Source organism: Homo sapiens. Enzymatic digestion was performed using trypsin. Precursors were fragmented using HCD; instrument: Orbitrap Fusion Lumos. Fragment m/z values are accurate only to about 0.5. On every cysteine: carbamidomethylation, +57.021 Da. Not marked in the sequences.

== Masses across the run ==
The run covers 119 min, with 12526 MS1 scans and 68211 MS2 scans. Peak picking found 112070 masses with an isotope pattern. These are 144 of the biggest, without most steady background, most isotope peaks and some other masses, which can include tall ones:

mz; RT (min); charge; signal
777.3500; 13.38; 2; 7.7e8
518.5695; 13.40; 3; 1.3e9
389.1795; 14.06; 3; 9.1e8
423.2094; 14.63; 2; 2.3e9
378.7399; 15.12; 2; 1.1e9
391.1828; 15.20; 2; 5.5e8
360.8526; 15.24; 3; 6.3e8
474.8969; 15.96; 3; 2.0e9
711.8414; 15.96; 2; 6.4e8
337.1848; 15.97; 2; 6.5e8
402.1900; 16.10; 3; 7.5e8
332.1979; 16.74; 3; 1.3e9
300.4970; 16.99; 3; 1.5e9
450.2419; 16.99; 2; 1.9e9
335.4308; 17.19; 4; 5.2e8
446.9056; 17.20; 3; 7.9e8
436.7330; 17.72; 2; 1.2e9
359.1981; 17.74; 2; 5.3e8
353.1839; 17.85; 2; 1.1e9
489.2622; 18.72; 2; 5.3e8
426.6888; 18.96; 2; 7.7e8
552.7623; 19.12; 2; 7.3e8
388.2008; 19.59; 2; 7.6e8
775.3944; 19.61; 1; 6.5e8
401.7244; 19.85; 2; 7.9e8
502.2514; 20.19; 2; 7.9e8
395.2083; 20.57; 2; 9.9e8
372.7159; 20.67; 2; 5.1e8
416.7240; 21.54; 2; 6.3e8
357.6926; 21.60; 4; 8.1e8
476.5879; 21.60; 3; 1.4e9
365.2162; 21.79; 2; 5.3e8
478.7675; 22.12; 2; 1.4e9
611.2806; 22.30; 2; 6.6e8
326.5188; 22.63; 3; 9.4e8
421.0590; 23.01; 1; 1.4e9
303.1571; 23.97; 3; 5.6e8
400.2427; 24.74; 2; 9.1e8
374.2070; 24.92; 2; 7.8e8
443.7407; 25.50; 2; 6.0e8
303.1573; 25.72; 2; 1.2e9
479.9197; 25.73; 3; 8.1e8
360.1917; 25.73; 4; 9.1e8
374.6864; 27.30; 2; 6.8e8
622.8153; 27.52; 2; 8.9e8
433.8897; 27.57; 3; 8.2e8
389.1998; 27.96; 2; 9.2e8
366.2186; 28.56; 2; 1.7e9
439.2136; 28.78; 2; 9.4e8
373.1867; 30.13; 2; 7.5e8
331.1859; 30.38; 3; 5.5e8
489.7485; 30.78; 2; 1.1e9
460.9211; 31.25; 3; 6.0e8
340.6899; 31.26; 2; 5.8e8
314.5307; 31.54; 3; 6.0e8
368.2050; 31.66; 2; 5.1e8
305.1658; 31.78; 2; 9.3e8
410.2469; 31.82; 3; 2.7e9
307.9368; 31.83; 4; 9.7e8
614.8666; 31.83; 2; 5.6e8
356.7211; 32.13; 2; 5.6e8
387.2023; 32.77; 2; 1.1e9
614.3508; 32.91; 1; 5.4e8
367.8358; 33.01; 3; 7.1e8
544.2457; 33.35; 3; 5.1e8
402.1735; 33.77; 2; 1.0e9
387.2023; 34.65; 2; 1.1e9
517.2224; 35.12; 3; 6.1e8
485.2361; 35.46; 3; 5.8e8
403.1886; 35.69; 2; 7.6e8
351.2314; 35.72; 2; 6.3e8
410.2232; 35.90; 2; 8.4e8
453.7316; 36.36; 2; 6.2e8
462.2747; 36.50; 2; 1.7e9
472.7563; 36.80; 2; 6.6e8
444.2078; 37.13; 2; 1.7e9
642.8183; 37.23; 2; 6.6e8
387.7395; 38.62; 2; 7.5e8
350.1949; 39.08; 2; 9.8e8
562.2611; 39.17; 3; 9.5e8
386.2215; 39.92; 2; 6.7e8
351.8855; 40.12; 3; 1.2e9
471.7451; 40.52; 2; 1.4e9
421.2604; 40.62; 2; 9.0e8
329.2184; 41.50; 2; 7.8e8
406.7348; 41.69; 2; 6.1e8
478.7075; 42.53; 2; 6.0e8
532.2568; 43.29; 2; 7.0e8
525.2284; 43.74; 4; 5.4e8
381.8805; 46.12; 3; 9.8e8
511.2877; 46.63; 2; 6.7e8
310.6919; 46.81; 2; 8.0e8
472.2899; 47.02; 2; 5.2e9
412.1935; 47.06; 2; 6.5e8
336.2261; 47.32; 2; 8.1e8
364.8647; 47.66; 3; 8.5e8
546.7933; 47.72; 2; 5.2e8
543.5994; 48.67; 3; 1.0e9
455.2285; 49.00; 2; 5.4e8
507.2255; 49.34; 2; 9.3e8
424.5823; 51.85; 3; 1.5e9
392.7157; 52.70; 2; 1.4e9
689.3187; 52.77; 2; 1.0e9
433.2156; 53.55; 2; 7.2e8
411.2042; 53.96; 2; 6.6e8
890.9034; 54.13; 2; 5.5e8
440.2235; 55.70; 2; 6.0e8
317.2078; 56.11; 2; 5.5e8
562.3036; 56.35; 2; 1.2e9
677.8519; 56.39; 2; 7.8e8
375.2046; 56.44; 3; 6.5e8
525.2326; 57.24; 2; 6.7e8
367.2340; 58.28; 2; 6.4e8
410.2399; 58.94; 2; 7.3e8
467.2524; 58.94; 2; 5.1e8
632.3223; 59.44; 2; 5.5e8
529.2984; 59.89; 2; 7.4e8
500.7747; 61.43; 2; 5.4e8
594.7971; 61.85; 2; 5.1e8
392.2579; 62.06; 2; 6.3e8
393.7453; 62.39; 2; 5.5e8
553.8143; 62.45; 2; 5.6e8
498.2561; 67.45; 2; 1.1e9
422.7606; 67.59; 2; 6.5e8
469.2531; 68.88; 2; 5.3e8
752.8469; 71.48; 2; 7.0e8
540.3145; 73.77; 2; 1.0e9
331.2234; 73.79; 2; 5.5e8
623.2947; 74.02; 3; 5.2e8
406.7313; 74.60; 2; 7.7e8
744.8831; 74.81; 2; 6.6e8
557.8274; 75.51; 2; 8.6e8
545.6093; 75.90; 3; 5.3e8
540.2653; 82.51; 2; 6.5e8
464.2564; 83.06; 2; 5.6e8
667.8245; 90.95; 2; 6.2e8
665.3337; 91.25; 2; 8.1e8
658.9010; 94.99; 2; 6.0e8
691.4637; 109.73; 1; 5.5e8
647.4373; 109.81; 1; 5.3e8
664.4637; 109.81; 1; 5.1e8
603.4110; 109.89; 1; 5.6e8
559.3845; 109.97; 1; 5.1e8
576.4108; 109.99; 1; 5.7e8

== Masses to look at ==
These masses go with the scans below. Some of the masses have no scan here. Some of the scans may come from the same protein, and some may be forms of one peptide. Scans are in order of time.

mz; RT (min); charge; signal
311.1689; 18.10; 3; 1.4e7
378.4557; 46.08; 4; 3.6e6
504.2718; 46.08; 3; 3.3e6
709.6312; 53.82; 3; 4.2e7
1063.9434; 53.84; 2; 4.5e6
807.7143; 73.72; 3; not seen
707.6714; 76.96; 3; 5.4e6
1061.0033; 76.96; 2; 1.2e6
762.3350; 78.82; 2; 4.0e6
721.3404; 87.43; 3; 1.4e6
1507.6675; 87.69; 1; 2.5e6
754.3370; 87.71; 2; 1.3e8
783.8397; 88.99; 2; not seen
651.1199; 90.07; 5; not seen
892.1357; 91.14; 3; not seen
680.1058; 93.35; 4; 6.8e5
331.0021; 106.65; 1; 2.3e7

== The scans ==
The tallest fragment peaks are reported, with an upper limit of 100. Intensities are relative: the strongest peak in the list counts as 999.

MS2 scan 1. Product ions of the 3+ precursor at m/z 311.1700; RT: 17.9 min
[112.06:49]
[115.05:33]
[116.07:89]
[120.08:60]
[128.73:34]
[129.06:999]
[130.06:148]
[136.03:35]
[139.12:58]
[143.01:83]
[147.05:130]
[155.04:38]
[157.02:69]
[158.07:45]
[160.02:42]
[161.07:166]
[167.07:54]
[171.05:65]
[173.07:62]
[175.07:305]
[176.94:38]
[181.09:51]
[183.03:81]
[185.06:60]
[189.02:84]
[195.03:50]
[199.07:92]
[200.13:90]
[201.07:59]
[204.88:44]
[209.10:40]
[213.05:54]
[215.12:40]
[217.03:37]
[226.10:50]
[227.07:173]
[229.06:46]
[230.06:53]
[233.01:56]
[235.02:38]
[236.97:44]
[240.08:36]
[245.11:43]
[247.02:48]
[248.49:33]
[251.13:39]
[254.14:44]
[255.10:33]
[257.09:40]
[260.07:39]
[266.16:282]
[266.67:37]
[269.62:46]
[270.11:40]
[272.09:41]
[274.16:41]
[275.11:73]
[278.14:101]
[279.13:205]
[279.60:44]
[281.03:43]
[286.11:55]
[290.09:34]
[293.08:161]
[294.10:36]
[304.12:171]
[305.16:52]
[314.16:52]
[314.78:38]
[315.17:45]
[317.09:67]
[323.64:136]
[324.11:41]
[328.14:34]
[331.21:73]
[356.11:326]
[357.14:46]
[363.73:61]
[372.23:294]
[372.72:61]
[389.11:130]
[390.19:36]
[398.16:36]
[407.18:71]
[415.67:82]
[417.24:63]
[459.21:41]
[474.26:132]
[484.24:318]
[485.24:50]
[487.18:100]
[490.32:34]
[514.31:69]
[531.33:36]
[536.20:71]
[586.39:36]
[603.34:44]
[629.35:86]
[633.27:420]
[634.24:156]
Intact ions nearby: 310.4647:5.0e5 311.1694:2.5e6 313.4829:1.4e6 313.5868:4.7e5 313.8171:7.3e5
Match: TSPDSLRR
Confidence: 99%
Source protein: Serine/arginine-rich splicing factor 8 (SRSF8, Q9BRL6)
Explained peaks:
175.07 y1
372.23 y6^2+
266.16 y4^2+
161.07 a2
323.64 y5^2+
189.02 b2
415.67 y7^2+
331.21 y2
286.11 b3
531.33 y4

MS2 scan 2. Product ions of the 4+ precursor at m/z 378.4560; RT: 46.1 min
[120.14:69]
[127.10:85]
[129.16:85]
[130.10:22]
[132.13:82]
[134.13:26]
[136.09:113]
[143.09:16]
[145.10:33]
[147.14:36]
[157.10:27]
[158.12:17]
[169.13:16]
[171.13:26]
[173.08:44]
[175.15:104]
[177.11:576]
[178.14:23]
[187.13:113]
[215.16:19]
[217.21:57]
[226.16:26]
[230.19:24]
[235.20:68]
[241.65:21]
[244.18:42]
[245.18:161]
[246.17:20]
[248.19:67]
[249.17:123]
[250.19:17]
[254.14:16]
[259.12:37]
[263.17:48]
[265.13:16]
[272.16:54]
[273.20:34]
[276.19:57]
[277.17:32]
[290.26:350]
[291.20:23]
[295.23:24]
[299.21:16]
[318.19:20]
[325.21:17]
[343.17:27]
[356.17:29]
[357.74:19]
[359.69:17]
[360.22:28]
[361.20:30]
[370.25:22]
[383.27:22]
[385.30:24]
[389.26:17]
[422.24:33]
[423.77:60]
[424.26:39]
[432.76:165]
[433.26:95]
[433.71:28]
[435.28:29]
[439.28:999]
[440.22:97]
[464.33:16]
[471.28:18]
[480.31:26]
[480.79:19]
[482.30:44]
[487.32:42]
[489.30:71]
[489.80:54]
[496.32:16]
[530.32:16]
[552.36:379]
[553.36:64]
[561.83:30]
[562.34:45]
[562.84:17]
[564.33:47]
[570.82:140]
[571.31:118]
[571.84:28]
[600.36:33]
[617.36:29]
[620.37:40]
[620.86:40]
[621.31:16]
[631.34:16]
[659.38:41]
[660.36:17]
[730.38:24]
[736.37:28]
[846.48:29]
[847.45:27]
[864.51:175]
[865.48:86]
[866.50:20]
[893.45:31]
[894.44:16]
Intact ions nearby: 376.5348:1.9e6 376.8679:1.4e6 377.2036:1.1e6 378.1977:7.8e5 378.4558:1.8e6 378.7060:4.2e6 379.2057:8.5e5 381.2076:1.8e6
Match: VGDVYIPREPHTK
Confidence: 99%
Source protein: Serine/arginine-rich splicing factor 8 (SRSF8, Q9BRL6)
Explained peaks:
864.51 y7
432.76 y7^2+
570.82 y9^2+
136.09 immonium Y
865.48 y7 isotope
129.16 a2 or y1-18
489.30 y8^2+
248.19 y2
272.16 b3
482.30 y4
244.18 a3
620.37 y10^2+
147.14 y1
157.10 b2
230.19 y2-18
385.30 y3

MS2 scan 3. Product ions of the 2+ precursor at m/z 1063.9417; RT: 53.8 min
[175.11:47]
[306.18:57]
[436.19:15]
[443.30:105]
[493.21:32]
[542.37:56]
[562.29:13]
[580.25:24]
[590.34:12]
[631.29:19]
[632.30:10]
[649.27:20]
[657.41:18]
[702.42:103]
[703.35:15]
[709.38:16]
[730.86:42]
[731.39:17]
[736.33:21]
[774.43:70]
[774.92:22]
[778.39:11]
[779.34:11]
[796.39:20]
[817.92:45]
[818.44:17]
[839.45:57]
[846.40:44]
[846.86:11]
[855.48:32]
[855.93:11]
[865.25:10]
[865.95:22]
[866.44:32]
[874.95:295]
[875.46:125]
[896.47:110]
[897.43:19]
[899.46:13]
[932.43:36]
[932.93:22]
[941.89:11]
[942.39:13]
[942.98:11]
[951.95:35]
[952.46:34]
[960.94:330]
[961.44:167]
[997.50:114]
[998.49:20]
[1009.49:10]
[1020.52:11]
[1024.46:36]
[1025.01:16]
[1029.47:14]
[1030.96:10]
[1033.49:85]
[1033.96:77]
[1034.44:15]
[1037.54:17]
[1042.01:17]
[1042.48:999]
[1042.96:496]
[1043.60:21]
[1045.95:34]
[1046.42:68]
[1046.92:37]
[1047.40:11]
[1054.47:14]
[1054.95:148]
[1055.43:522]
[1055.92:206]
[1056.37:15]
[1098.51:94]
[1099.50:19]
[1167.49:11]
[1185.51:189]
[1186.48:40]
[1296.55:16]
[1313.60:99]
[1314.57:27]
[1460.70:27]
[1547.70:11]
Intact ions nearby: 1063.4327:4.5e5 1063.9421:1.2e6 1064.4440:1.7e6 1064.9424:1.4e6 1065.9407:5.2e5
Match: [+43.0058]-YGDGGSSFQSTTGHCVHMR
Confidence: 85%
Source protein: Heterogeneous nuclear ribonucleoprotein H2 (HNRNPH2, P55795)
Explained peaks:
960.94 y18^2+
874.95 y16^2+
1055.92 precursor-17^2+
1185.51 y10
1054.95 precursor-18^2+
997.50 y8
896.47 y7
443.30 y3
702.42 y5
1313.60 y11
1098.51 y9
774.43 y13^2+
839.45 y6
306.18 y2
542.37 y4
175.11 y1
817.92 y14^2+
846.40 y15^2+
730.86 y12^2+
1186.48 y10 isotope
932.43 y17^2+
951.95 y18-18^2+
493.21 b5
1314.57 y11 isotope
1460.70 y12
580.25 b6
865.95 y16-18^2+
998.49 y8 isotope
897.43 y7 isotope
1099.50 y9 isotope
703.35 y5 isotope
1029.47 b10
942.39 b9

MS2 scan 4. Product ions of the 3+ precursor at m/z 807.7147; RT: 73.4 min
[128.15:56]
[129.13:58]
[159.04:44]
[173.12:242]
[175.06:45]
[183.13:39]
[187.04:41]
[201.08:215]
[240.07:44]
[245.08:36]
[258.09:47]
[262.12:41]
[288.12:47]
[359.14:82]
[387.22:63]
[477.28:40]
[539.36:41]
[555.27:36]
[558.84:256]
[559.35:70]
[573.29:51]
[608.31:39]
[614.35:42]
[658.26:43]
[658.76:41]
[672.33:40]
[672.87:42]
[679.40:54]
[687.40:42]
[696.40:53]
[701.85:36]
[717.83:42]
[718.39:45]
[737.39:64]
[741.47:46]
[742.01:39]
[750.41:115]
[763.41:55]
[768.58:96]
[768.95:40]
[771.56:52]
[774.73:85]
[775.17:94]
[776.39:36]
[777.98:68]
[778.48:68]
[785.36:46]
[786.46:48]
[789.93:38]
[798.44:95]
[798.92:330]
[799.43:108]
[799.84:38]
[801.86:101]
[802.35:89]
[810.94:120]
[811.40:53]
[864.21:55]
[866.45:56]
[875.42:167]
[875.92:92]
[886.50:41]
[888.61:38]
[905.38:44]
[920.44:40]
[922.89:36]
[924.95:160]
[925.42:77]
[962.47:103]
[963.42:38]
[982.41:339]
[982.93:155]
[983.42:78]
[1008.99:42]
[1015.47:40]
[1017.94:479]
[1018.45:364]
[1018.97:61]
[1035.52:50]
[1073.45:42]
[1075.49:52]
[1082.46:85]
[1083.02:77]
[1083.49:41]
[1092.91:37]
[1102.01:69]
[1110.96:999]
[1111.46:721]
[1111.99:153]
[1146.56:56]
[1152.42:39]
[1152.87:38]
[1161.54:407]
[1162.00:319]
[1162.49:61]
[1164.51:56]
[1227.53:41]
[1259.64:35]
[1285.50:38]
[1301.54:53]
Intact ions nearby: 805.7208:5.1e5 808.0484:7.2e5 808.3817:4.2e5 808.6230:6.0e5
Match: unknown

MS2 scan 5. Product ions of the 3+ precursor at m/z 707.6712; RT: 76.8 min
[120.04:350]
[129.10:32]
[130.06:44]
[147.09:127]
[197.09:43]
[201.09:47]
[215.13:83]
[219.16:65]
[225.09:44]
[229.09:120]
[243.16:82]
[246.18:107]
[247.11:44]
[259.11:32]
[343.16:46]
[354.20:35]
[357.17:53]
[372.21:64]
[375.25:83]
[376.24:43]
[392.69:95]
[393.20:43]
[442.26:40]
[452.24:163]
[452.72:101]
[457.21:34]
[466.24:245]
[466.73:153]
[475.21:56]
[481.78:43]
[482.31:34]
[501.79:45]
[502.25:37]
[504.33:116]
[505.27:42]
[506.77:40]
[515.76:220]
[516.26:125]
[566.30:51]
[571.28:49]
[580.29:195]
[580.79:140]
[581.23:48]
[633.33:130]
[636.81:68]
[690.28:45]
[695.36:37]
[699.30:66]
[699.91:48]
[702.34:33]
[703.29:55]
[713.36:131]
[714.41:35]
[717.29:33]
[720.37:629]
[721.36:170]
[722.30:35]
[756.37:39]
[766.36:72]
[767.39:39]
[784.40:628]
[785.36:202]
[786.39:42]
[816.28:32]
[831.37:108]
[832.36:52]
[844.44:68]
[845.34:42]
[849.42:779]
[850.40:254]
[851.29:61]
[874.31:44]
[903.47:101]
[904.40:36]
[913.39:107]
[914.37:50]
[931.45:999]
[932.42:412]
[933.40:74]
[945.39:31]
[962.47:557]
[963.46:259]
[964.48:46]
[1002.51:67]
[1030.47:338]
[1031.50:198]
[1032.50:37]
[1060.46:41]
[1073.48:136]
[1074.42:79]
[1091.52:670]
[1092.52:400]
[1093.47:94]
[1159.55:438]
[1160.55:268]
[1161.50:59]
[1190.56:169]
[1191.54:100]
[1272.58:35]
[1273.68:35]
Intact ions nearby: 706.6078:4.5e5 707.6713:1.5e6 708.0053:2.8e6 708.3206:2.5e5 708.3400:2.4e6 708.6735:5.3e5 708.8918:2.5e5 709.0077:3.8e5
Match: EGRPSGEAFVELESEEEVK
Confidence: 99%
Source protein: Heterogeneous nuclear ribonucleoprotein H2 (HNRNPH2, P55795)
Explained peaks:
931.45 b9
849.42 y7
1091.52 y9
720.37 y6
784.40 b8
962.47 y8
1159.55 b11
932.42 b9 isotope
1092.52 y9 isotope
120.04 immonium F
1030.47 b10
1160.55 b11 isotope
963.46 y8 isotope
850.40 y7 isotope
466.24 b9^2+
515.76 b10^2+
785.36 b8 isotope
1031.50 b10 isotope
580.29 b11^2+
721.36 y6 isotope
1190.56 y10
1073.48 y9-18
713.36 b7
633.33 y5
147.09 y1
229.09 y2-17
504.33 y4
831.37 y7-18
913.39 b9-18
246.18 y2
1191.54 y10 isotope
392.69 b8^2+
375.25 y3
1074.42 y9-18 isotope
766.36 b8-18
636.81 b12^2+
703.29 y6-17
566.30 b6-18
343.16 b3
130.06 y1-17
481.78 y8^2+
505.27 y4 isotope
695.36 b7-18
714.41 b7 isotope
1272.58 b12
1273.68 b12 isotope
702.34 y6-18
129.10 y1-18

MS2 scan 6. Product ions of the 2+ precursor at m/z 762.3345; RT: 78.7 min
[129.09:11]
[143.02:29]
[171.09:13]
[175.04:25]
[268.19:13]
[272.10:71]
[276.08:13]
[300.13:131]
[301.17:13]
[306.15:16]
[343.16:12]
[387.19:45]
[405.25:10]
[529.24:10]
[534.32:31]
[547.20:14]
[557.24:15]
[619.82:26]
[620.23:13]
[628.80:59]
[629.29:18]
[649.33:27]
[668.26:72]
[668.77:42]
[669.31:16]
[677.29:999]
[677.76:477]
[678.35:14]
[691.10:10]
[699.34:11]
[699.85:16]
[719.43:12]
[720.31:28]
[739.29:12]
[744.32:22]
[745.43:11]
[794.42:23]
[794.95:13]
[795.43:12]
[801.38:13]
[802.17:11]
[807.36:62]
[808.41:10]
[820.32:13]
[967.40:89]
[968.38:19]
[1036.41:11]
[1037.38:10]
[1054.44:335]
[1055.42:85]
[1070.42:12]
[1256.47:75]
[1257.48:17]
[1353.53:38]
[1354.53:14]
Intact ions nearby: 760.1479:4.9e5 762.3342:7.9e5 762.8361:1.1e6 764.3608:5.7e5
Match: GLPW[+15.9949]SCSADEVMR
Confidence: 75%
Source protein: Heterogeneous nuclear ribonucleoprotein H2 (HNRNPH2, P55795), if the peptide is right
Explained peaks:
677.29 y11^2+
1054.44 y9
967.40 y8
1055.42 y9 isotope
1256.47 y10
668.26 y11-18^2+
807.36 y7
628.80 y10^2+
387.19 y3-18
1353.53 y11
534.32 y4
143.02 a2
720.31 y6
649.33 y5
619.82 y10-18^2+
175.04 y1
968.38 y8 isotope
1257.48 y10 isotope
306.15 y2
1354.53 y11 isotope
808.41 y7 isotope
405.25 y3

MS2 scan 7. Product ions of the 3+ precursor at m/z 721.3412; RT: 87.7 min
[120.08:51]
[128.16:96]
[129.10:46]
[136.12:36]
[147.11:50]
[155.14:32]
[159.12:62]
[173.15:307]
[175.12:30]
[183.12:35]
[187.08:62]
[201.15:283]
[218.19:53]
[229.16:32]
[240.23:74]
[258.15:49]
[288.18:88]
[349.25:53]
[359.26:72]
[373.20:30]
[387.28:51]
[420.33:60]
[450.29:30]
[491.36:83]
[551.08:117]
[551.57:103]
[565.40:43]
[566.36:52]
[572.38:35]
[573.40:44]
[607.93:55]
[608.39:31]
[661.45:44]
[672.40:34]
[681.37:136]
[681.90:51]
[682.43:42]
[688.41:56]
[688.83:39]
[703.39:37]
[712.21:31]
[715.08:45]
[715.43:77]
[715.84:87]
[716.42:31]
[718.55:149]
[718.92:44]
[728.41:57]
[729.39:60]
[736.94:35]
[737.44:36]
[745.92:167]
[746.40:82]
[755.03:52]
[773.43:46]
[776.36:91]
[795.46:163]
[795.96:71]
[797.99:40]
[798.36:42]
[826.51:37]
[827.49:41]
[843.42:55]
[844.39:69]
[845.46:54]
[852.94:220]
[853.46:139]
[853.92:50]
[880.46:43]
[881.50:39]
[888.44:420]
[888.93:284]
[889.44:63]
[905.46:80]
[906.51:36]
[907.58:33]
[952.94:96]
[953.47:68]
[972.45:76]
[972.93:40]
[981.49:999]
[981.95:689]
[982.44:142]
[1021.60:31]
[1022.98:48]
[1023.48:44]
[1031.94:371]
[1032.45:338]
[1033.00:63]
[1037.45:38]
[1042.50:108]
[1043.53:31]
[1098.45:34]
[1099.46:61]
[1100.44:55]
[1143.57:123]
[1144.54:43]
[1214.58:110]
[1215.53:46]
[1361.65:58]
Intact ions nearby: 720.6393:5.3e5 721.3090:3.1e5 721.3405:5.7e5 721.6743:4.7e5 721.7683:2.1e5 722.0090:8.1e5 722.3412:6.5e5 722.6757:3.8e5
Match: VTGEADVEFATHEDAVAAMAK
Confidence: 99%
Source protein: Heterogeneous nuclear ribonucleoprotein H2 (HNRNPH2, P55795)
Explained peaks:
981.49 y19^2+
888.44 y17^2+
1031.94 y20^2+
173.15 a2
201.15 b2
852.94 y16^2+
745.92 y14^2+
795.46 y15^2+
681.37 y13^2+
1143.57 y11
1214.58 y12
1042.50 y10
952.94 y18^2+
776.36 y8
491.36 y5
905.46 y9
420.33 y4
1361.65 y13
607.93 y12^2+
218.19 y2
349.25 y3
120.08 immonium F
387.28 b4
147.11 y1
258.15 b3
1215.53 y12 isotope
661.45 y7
1144.54 y11 isotope
906.51 y9 isotope
183.12 b2-18
1043.53 y10 isotope

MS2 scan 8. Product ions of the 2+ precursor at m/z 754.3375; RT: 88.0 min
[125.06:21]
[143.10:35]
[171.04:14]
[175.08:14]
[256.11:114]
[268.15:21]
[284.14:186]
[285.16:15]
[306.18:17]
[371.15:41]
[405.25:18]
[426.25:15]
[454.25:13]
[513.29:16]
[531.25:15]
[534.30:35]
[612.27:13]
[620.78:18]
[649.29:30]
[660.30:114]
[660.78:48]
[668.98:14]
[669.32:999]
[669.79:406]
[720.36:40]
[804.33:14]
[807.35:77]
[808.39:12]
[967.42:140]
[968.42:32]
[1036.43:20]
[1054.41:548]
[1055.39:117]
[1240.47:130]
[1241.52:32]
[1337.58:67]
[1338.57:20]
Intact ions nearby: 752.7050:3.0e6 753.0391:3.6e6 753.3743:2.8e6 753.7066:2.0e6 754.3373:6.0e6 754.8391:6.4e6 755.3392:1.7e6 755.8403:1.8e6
Match: GLPWSCSADEVMR
Confidence: 99%
Source protein: Heterogeneous nuclear ribonucleoprotein H2 (HNRNPH2, P55795)
Explained peaks:
669.32 y11^2+
1054.41 y9
967.42 y8
1240.47 y10
1055.39 y9 isotope
660.30 y11-18^2+
807.35 y7
1337.58 y11
720.36 y6
143.10 a2
534.30 y4
1241.52 y10 isotope
968.42 y8 isotope
649.29 y5
268.15 b3
1338.57 y11 isotope
1036.43 y9-18
405.25 y3
306.18 y2
175.08 y1
454.25 b4
808.39 y7 isotope

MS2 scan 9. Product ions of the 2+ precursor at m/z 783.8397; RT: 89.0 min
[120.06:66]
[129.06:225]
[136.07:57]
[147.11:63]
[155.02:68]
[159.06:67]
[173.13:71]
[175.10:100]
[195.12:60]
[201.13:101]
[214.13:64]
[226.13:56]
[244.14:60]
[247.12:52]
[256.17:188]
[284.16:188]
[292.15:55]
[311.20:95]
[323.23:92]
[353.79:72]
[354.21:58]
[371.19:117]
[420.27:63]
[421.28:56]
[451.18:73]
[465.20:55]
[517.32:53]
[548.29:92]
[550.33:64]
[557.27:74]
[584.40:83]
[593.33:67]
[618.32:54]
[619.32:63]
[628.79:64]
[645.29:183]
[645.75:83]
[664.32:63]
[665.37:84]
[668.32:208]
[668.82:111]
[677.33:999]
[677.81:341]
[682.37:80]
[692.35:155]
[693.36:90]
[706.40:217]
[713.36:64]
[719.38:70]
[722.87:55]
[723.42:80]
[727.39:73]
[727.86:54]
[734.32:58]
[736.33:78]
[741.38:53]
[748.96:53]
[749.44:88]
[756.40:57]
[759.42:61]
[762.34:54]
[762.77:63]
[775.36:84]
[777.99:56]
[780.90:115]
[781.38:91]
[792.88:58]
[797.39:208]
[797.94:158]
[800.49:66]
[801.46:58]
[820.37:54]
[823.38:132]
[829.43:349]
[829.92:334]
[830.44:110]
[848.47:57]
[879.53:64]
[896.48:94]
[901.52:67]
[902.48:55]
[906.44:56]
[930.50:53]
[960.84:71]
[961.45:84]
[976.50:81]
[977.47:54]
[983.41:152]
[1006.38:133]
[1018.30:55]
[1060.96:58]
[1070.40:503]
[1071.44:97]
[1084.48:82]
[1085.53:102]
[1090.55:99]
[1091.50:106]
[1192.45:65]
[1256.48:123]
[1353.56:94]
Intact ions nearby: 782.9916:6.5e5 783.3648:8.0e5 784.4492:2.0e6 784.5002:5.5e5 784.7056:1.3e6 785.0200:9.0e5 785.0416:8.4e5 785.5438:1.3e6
Match: [+43.0058]-GLPWSCSADEVM[+15.9949]R
Confidence: 85%
Source protein: Heterogeneous nuclear ribonucleoprotein H2 (HNRNPH2, P55795)
Explained peaks:
677.33 y11^2+
1070.40 y9
983.41 y8
823.38 y7
1256.48 y10
175.10 y1
1071.44 y9 isotope
311.20 b3
1353.56 y11
665.37 y5
584.40 b5
736.33 y6
719.38 y6-17
159.06 immonium W
214.13 b2
550.33 y4
628.79 y10^2+

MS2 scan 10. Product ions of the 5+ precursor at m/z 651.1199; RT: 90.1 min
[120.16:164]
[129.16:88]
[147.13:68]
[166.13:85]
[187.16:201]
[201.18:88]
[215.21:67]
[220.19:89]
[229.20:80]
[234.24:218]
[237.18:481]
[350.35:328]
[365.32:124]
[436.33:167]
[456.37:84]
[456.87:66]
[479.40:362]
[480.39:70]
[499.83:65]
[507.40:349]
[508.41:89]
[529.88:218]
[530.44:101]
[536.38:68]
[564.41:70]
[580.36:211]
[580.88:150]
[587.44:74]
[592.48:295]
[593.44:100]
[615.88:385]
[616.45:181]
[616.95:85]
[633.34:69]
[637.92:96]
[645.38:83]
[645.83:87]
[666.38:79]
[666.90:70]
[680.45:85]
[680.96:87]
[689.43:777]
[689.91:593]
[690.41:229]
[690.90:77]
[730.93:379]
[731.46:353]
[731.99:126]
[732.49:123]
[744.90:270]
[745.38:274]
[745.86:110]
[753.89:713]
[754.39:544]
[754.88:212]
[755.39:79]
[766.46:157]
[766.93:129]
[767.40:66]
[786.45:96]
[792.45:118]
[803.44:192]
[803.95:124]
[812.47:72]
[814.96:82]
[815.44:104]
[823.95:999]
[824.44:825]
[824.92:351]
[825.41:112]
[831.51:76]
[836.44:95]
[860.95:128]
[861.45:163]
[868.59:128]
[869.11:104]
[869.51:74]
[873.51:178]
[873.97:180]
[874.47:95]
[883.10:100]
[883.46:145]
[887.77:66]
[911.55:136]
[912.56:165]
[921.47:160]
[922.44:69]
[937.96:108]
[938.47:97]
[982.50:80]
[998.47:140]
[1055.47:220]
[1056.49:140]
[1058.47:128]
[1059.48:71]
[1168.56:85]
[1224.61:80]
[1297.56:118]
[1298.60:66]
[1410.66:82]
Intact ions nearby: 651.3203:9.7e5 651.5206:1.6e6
Match: unknown

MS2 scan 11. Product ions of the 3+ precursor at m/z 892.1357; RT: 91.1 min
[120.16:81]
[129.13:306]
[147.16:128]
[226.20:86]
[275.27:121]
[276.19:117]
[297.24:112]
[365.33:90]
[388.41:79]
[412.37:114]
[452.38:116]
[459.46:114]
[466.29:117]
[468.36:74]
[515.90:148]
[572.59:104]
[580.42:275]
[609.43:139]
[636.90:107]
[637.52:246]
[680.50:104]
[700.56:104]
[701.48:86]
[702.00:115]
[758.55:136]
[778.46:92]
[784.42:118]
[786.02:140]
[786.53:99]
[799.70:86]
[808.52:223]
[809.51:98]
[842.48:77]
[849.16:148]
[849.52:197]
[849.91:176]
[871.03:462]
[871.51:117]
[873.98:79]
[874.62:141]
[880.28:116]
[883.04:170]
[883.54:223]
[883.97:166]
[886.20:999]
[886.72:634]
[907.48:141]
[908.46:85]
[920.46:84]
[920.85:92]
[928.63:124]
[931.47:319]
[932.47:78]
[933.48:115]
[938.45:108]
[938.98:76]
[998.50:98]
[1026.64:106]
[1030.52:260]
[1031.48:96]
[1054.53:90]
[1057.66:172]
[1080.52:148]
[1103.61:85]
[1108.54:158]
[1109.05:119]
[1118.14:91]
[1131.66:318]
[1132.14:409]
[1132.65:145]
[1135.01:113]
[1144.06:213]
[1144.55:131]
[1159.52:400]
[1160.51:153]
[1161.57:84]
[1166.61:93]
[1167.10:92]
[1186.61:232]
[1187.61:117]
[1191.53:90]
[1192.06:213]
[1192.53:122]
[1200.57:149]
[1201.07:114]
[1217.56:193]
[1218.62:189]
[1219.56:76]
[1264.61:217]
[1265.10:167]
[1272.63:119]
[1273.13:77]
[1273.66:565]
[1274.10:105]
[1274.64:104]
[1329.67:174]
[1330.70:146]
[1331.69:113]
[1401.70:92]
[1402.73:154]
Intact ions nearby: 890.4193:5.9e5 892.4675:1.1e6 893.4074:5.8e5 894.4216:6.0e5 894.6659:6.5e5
Compared with scan 5, the neutral mass is about 553.39 Da heavier. Shared peaks include scan 5's b9^2+, b10, b10^2+, b11, b11^2+, b12, b12^2+ and y1. Moved by the same mass: that scan's y2 to 799.70 (y7 here), y3 to 928.63 (y8 here), y4 to 1057.66 (y9 here), y5 to 1186.61 (y10 here), y6 to 1273.66 (y11 here).
Match: EGRPSGEAFVELESEEEVKLALKK
Confidence: 99%
Source protein: Heterogeneous nuclear ribonucleoprotein H2 (HNRNPH2, P55795)
Explained peaks:
886.20 precursor-18^3+
1273.66 y11
1159.52 b11
931.47 b9
129.13 y1-18
580.42 b11^2+
1030.52 b10
1186.61 y10
1144.06 b21^2+
1057.66 y9
1108.54 b20^2+
1402.73 y12
1160.51 b11 isotope
1200.57 b22^2+
515.90 b10^2+
758.55 y13^2+
147.16 y1
928.63 y8
275.27 y2
1272.63 b12
784.42 b8
466.29 b9^2+
1187.61 y10 isotope
702.00 y12^2+ or b19^3+
459.46 y4
938.45 b17^2+
636.90 b12^2+
700.56 y6
1031.48 b10 isotope
1166.61 y21^2+
1401.70 b13
1118.14 y20^2+
799.70 y7
120.16 immonium F
388.41 y3
873.98 b16^2+
932.47 b9 isotope
1273.13 y23^2+
468.36 y12^3+

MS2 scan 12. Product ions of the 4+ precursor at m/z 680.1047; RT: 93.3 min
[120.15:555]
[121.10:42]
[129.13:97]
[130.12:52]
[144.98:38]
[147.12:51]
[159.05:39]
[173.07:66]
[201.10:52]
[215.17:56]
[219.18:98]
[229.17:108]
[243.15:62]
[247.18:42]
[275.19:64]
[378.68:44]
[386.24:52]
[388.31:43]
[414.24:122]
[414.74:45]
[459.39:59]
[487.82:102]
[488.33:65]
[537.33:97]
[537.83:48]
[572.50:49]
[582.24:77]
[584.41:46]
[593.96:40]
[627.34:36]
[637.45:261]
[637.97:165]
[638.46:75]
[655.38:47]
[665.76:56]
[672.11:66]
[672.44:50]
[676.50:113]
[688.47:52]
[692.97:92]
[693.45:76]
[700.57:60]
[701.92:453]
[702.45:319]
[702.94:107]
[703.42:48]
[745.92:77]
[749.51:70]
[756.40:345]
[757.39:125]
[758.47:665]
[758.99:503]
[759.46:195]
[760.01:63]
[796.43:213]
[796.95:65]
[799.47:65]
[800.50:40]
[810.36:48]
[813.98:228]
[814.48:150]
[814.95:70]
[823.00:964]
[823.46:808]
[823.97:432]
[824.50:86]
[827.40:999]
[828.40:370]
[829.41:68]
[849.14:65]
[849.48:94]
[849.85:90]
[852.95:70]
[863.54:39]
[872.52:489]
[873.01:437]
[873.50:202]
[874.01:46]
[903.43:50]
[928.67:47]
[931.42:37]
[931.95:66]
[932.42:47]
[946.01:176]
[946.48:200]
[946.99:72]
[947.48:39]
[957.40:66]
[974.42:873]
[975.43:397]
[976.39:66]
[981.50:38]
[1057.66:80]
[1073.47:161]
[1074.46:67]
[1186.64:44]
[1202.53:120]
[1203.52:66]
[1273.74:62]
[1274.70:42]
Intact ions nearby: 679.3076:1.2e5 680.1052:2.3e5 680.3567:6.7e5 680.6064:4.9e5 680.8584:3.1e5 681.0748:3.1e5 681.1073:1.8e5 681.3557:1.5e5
Match: [+43.0058]-EGRPSGEAFVELESEEEVKLALKK
Confidence: 35%
Source protein: Heterogeneous nuclear ribonucleoprotein H2 (HNRNPH2, P55795), if the peptide is right
Explained peaks:
827.40 b8
823.00 y14^2+
974.42 b9
758.47 y13^2+
120.15 immonium F
872.52 y15^2+
701.92 y12^2+
975.43 b9 isotope
828.40 b8 isotope
756.40 b7
637.45 y11^2+
813.98 y14-18^2+
946.01 y16^2+
1073.47 b10 or b19^2+
757.39 b7 isotope
414.24 b8^2+
1202.53 b11
487.82 b9^2+
537.33 b10^2+
129.13 y1-18
849.48 y23^3+
692.97 y12-18^2+
1057.66 y9
957.40 b9-17
1203.52 b11 isotope
173.07 b1
275.19 y2
1273.74 y11
700.57 y6
459.39 y4
386.24 b3
147.12 y1
572.50 y5
810.36 b8-17
928.67 y8
1186.64 y10
388.31 y3
1274.70 y11 isotope
144.98 a1
627.34 b6

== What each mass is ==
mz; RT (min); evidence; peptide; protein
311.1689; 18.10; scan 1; TSPDSLRR; SRSF8
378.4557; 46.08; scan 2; VGDVYIPREPHTK; SRSF8
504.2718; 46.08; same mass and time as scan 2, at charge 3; VGDVYIPREPHTK; SRSF8
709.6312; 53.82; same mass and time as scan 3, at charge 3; [+43.0058]-YGDGGSSFQSTTGHCVHMR; HNRNPH2
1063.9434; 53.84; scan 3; [+43.0058]-YGDGGSSFQSTTGHCVHMR; HNRNPH2
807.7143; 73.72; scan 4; unknown; -
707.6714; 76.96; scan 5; EGRPSGEAFVELESEEEVK; HNRNPH2
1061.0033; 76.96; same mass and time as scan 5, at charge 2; EGRPSGEAFVELESEEEVK; HNRNPH2
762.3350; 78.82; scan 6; GLPW[+15.9949]SCSADEVMR (uncertain); HNRNPH2, if the peptide is right
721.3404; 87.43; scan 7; VTGEADVEFATHEDAVAAMAK; HNRNPH2
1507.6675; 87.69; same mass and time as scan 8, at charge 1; GLPWSCSADEVMR; HNRNPH2
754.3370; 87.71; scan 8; GLPWSCSADEVMR; HNRNPH2
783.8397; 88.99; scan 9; [+43.0058]-GLPWSCSADEVM[+15.9949]R; HNRNPH2
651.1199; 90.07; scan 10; unknown; -
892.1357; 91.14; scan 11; EGRPSGEAFVELESEEEVKLALKK; HNRNPH2
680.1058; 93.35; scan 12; [+43.0058]-EGRPSGEAFVELESEEEVKLALKK (only a guess); HNRNPH2, if the peptide is right
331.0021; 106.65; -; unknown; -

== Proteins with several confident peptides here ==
- Scans 1 and 2: 2 peptides of Serine/arginine-rich splicing factor 8 (SRSF8, Q9BRL6). These scans cover residues 25-32 and 40-52 of its 282 residues.
- Scans 3, 5, 7, 8, 9 and 11: 5 peptides of Heterogeneous nuclear ribonucleoprotein H2 (HNRNPH2, P55795). These scans cover residues 17-29, 50-73, 276-294 and 327-347 of its 449 residues. Scans 6 and 12 may belong here too.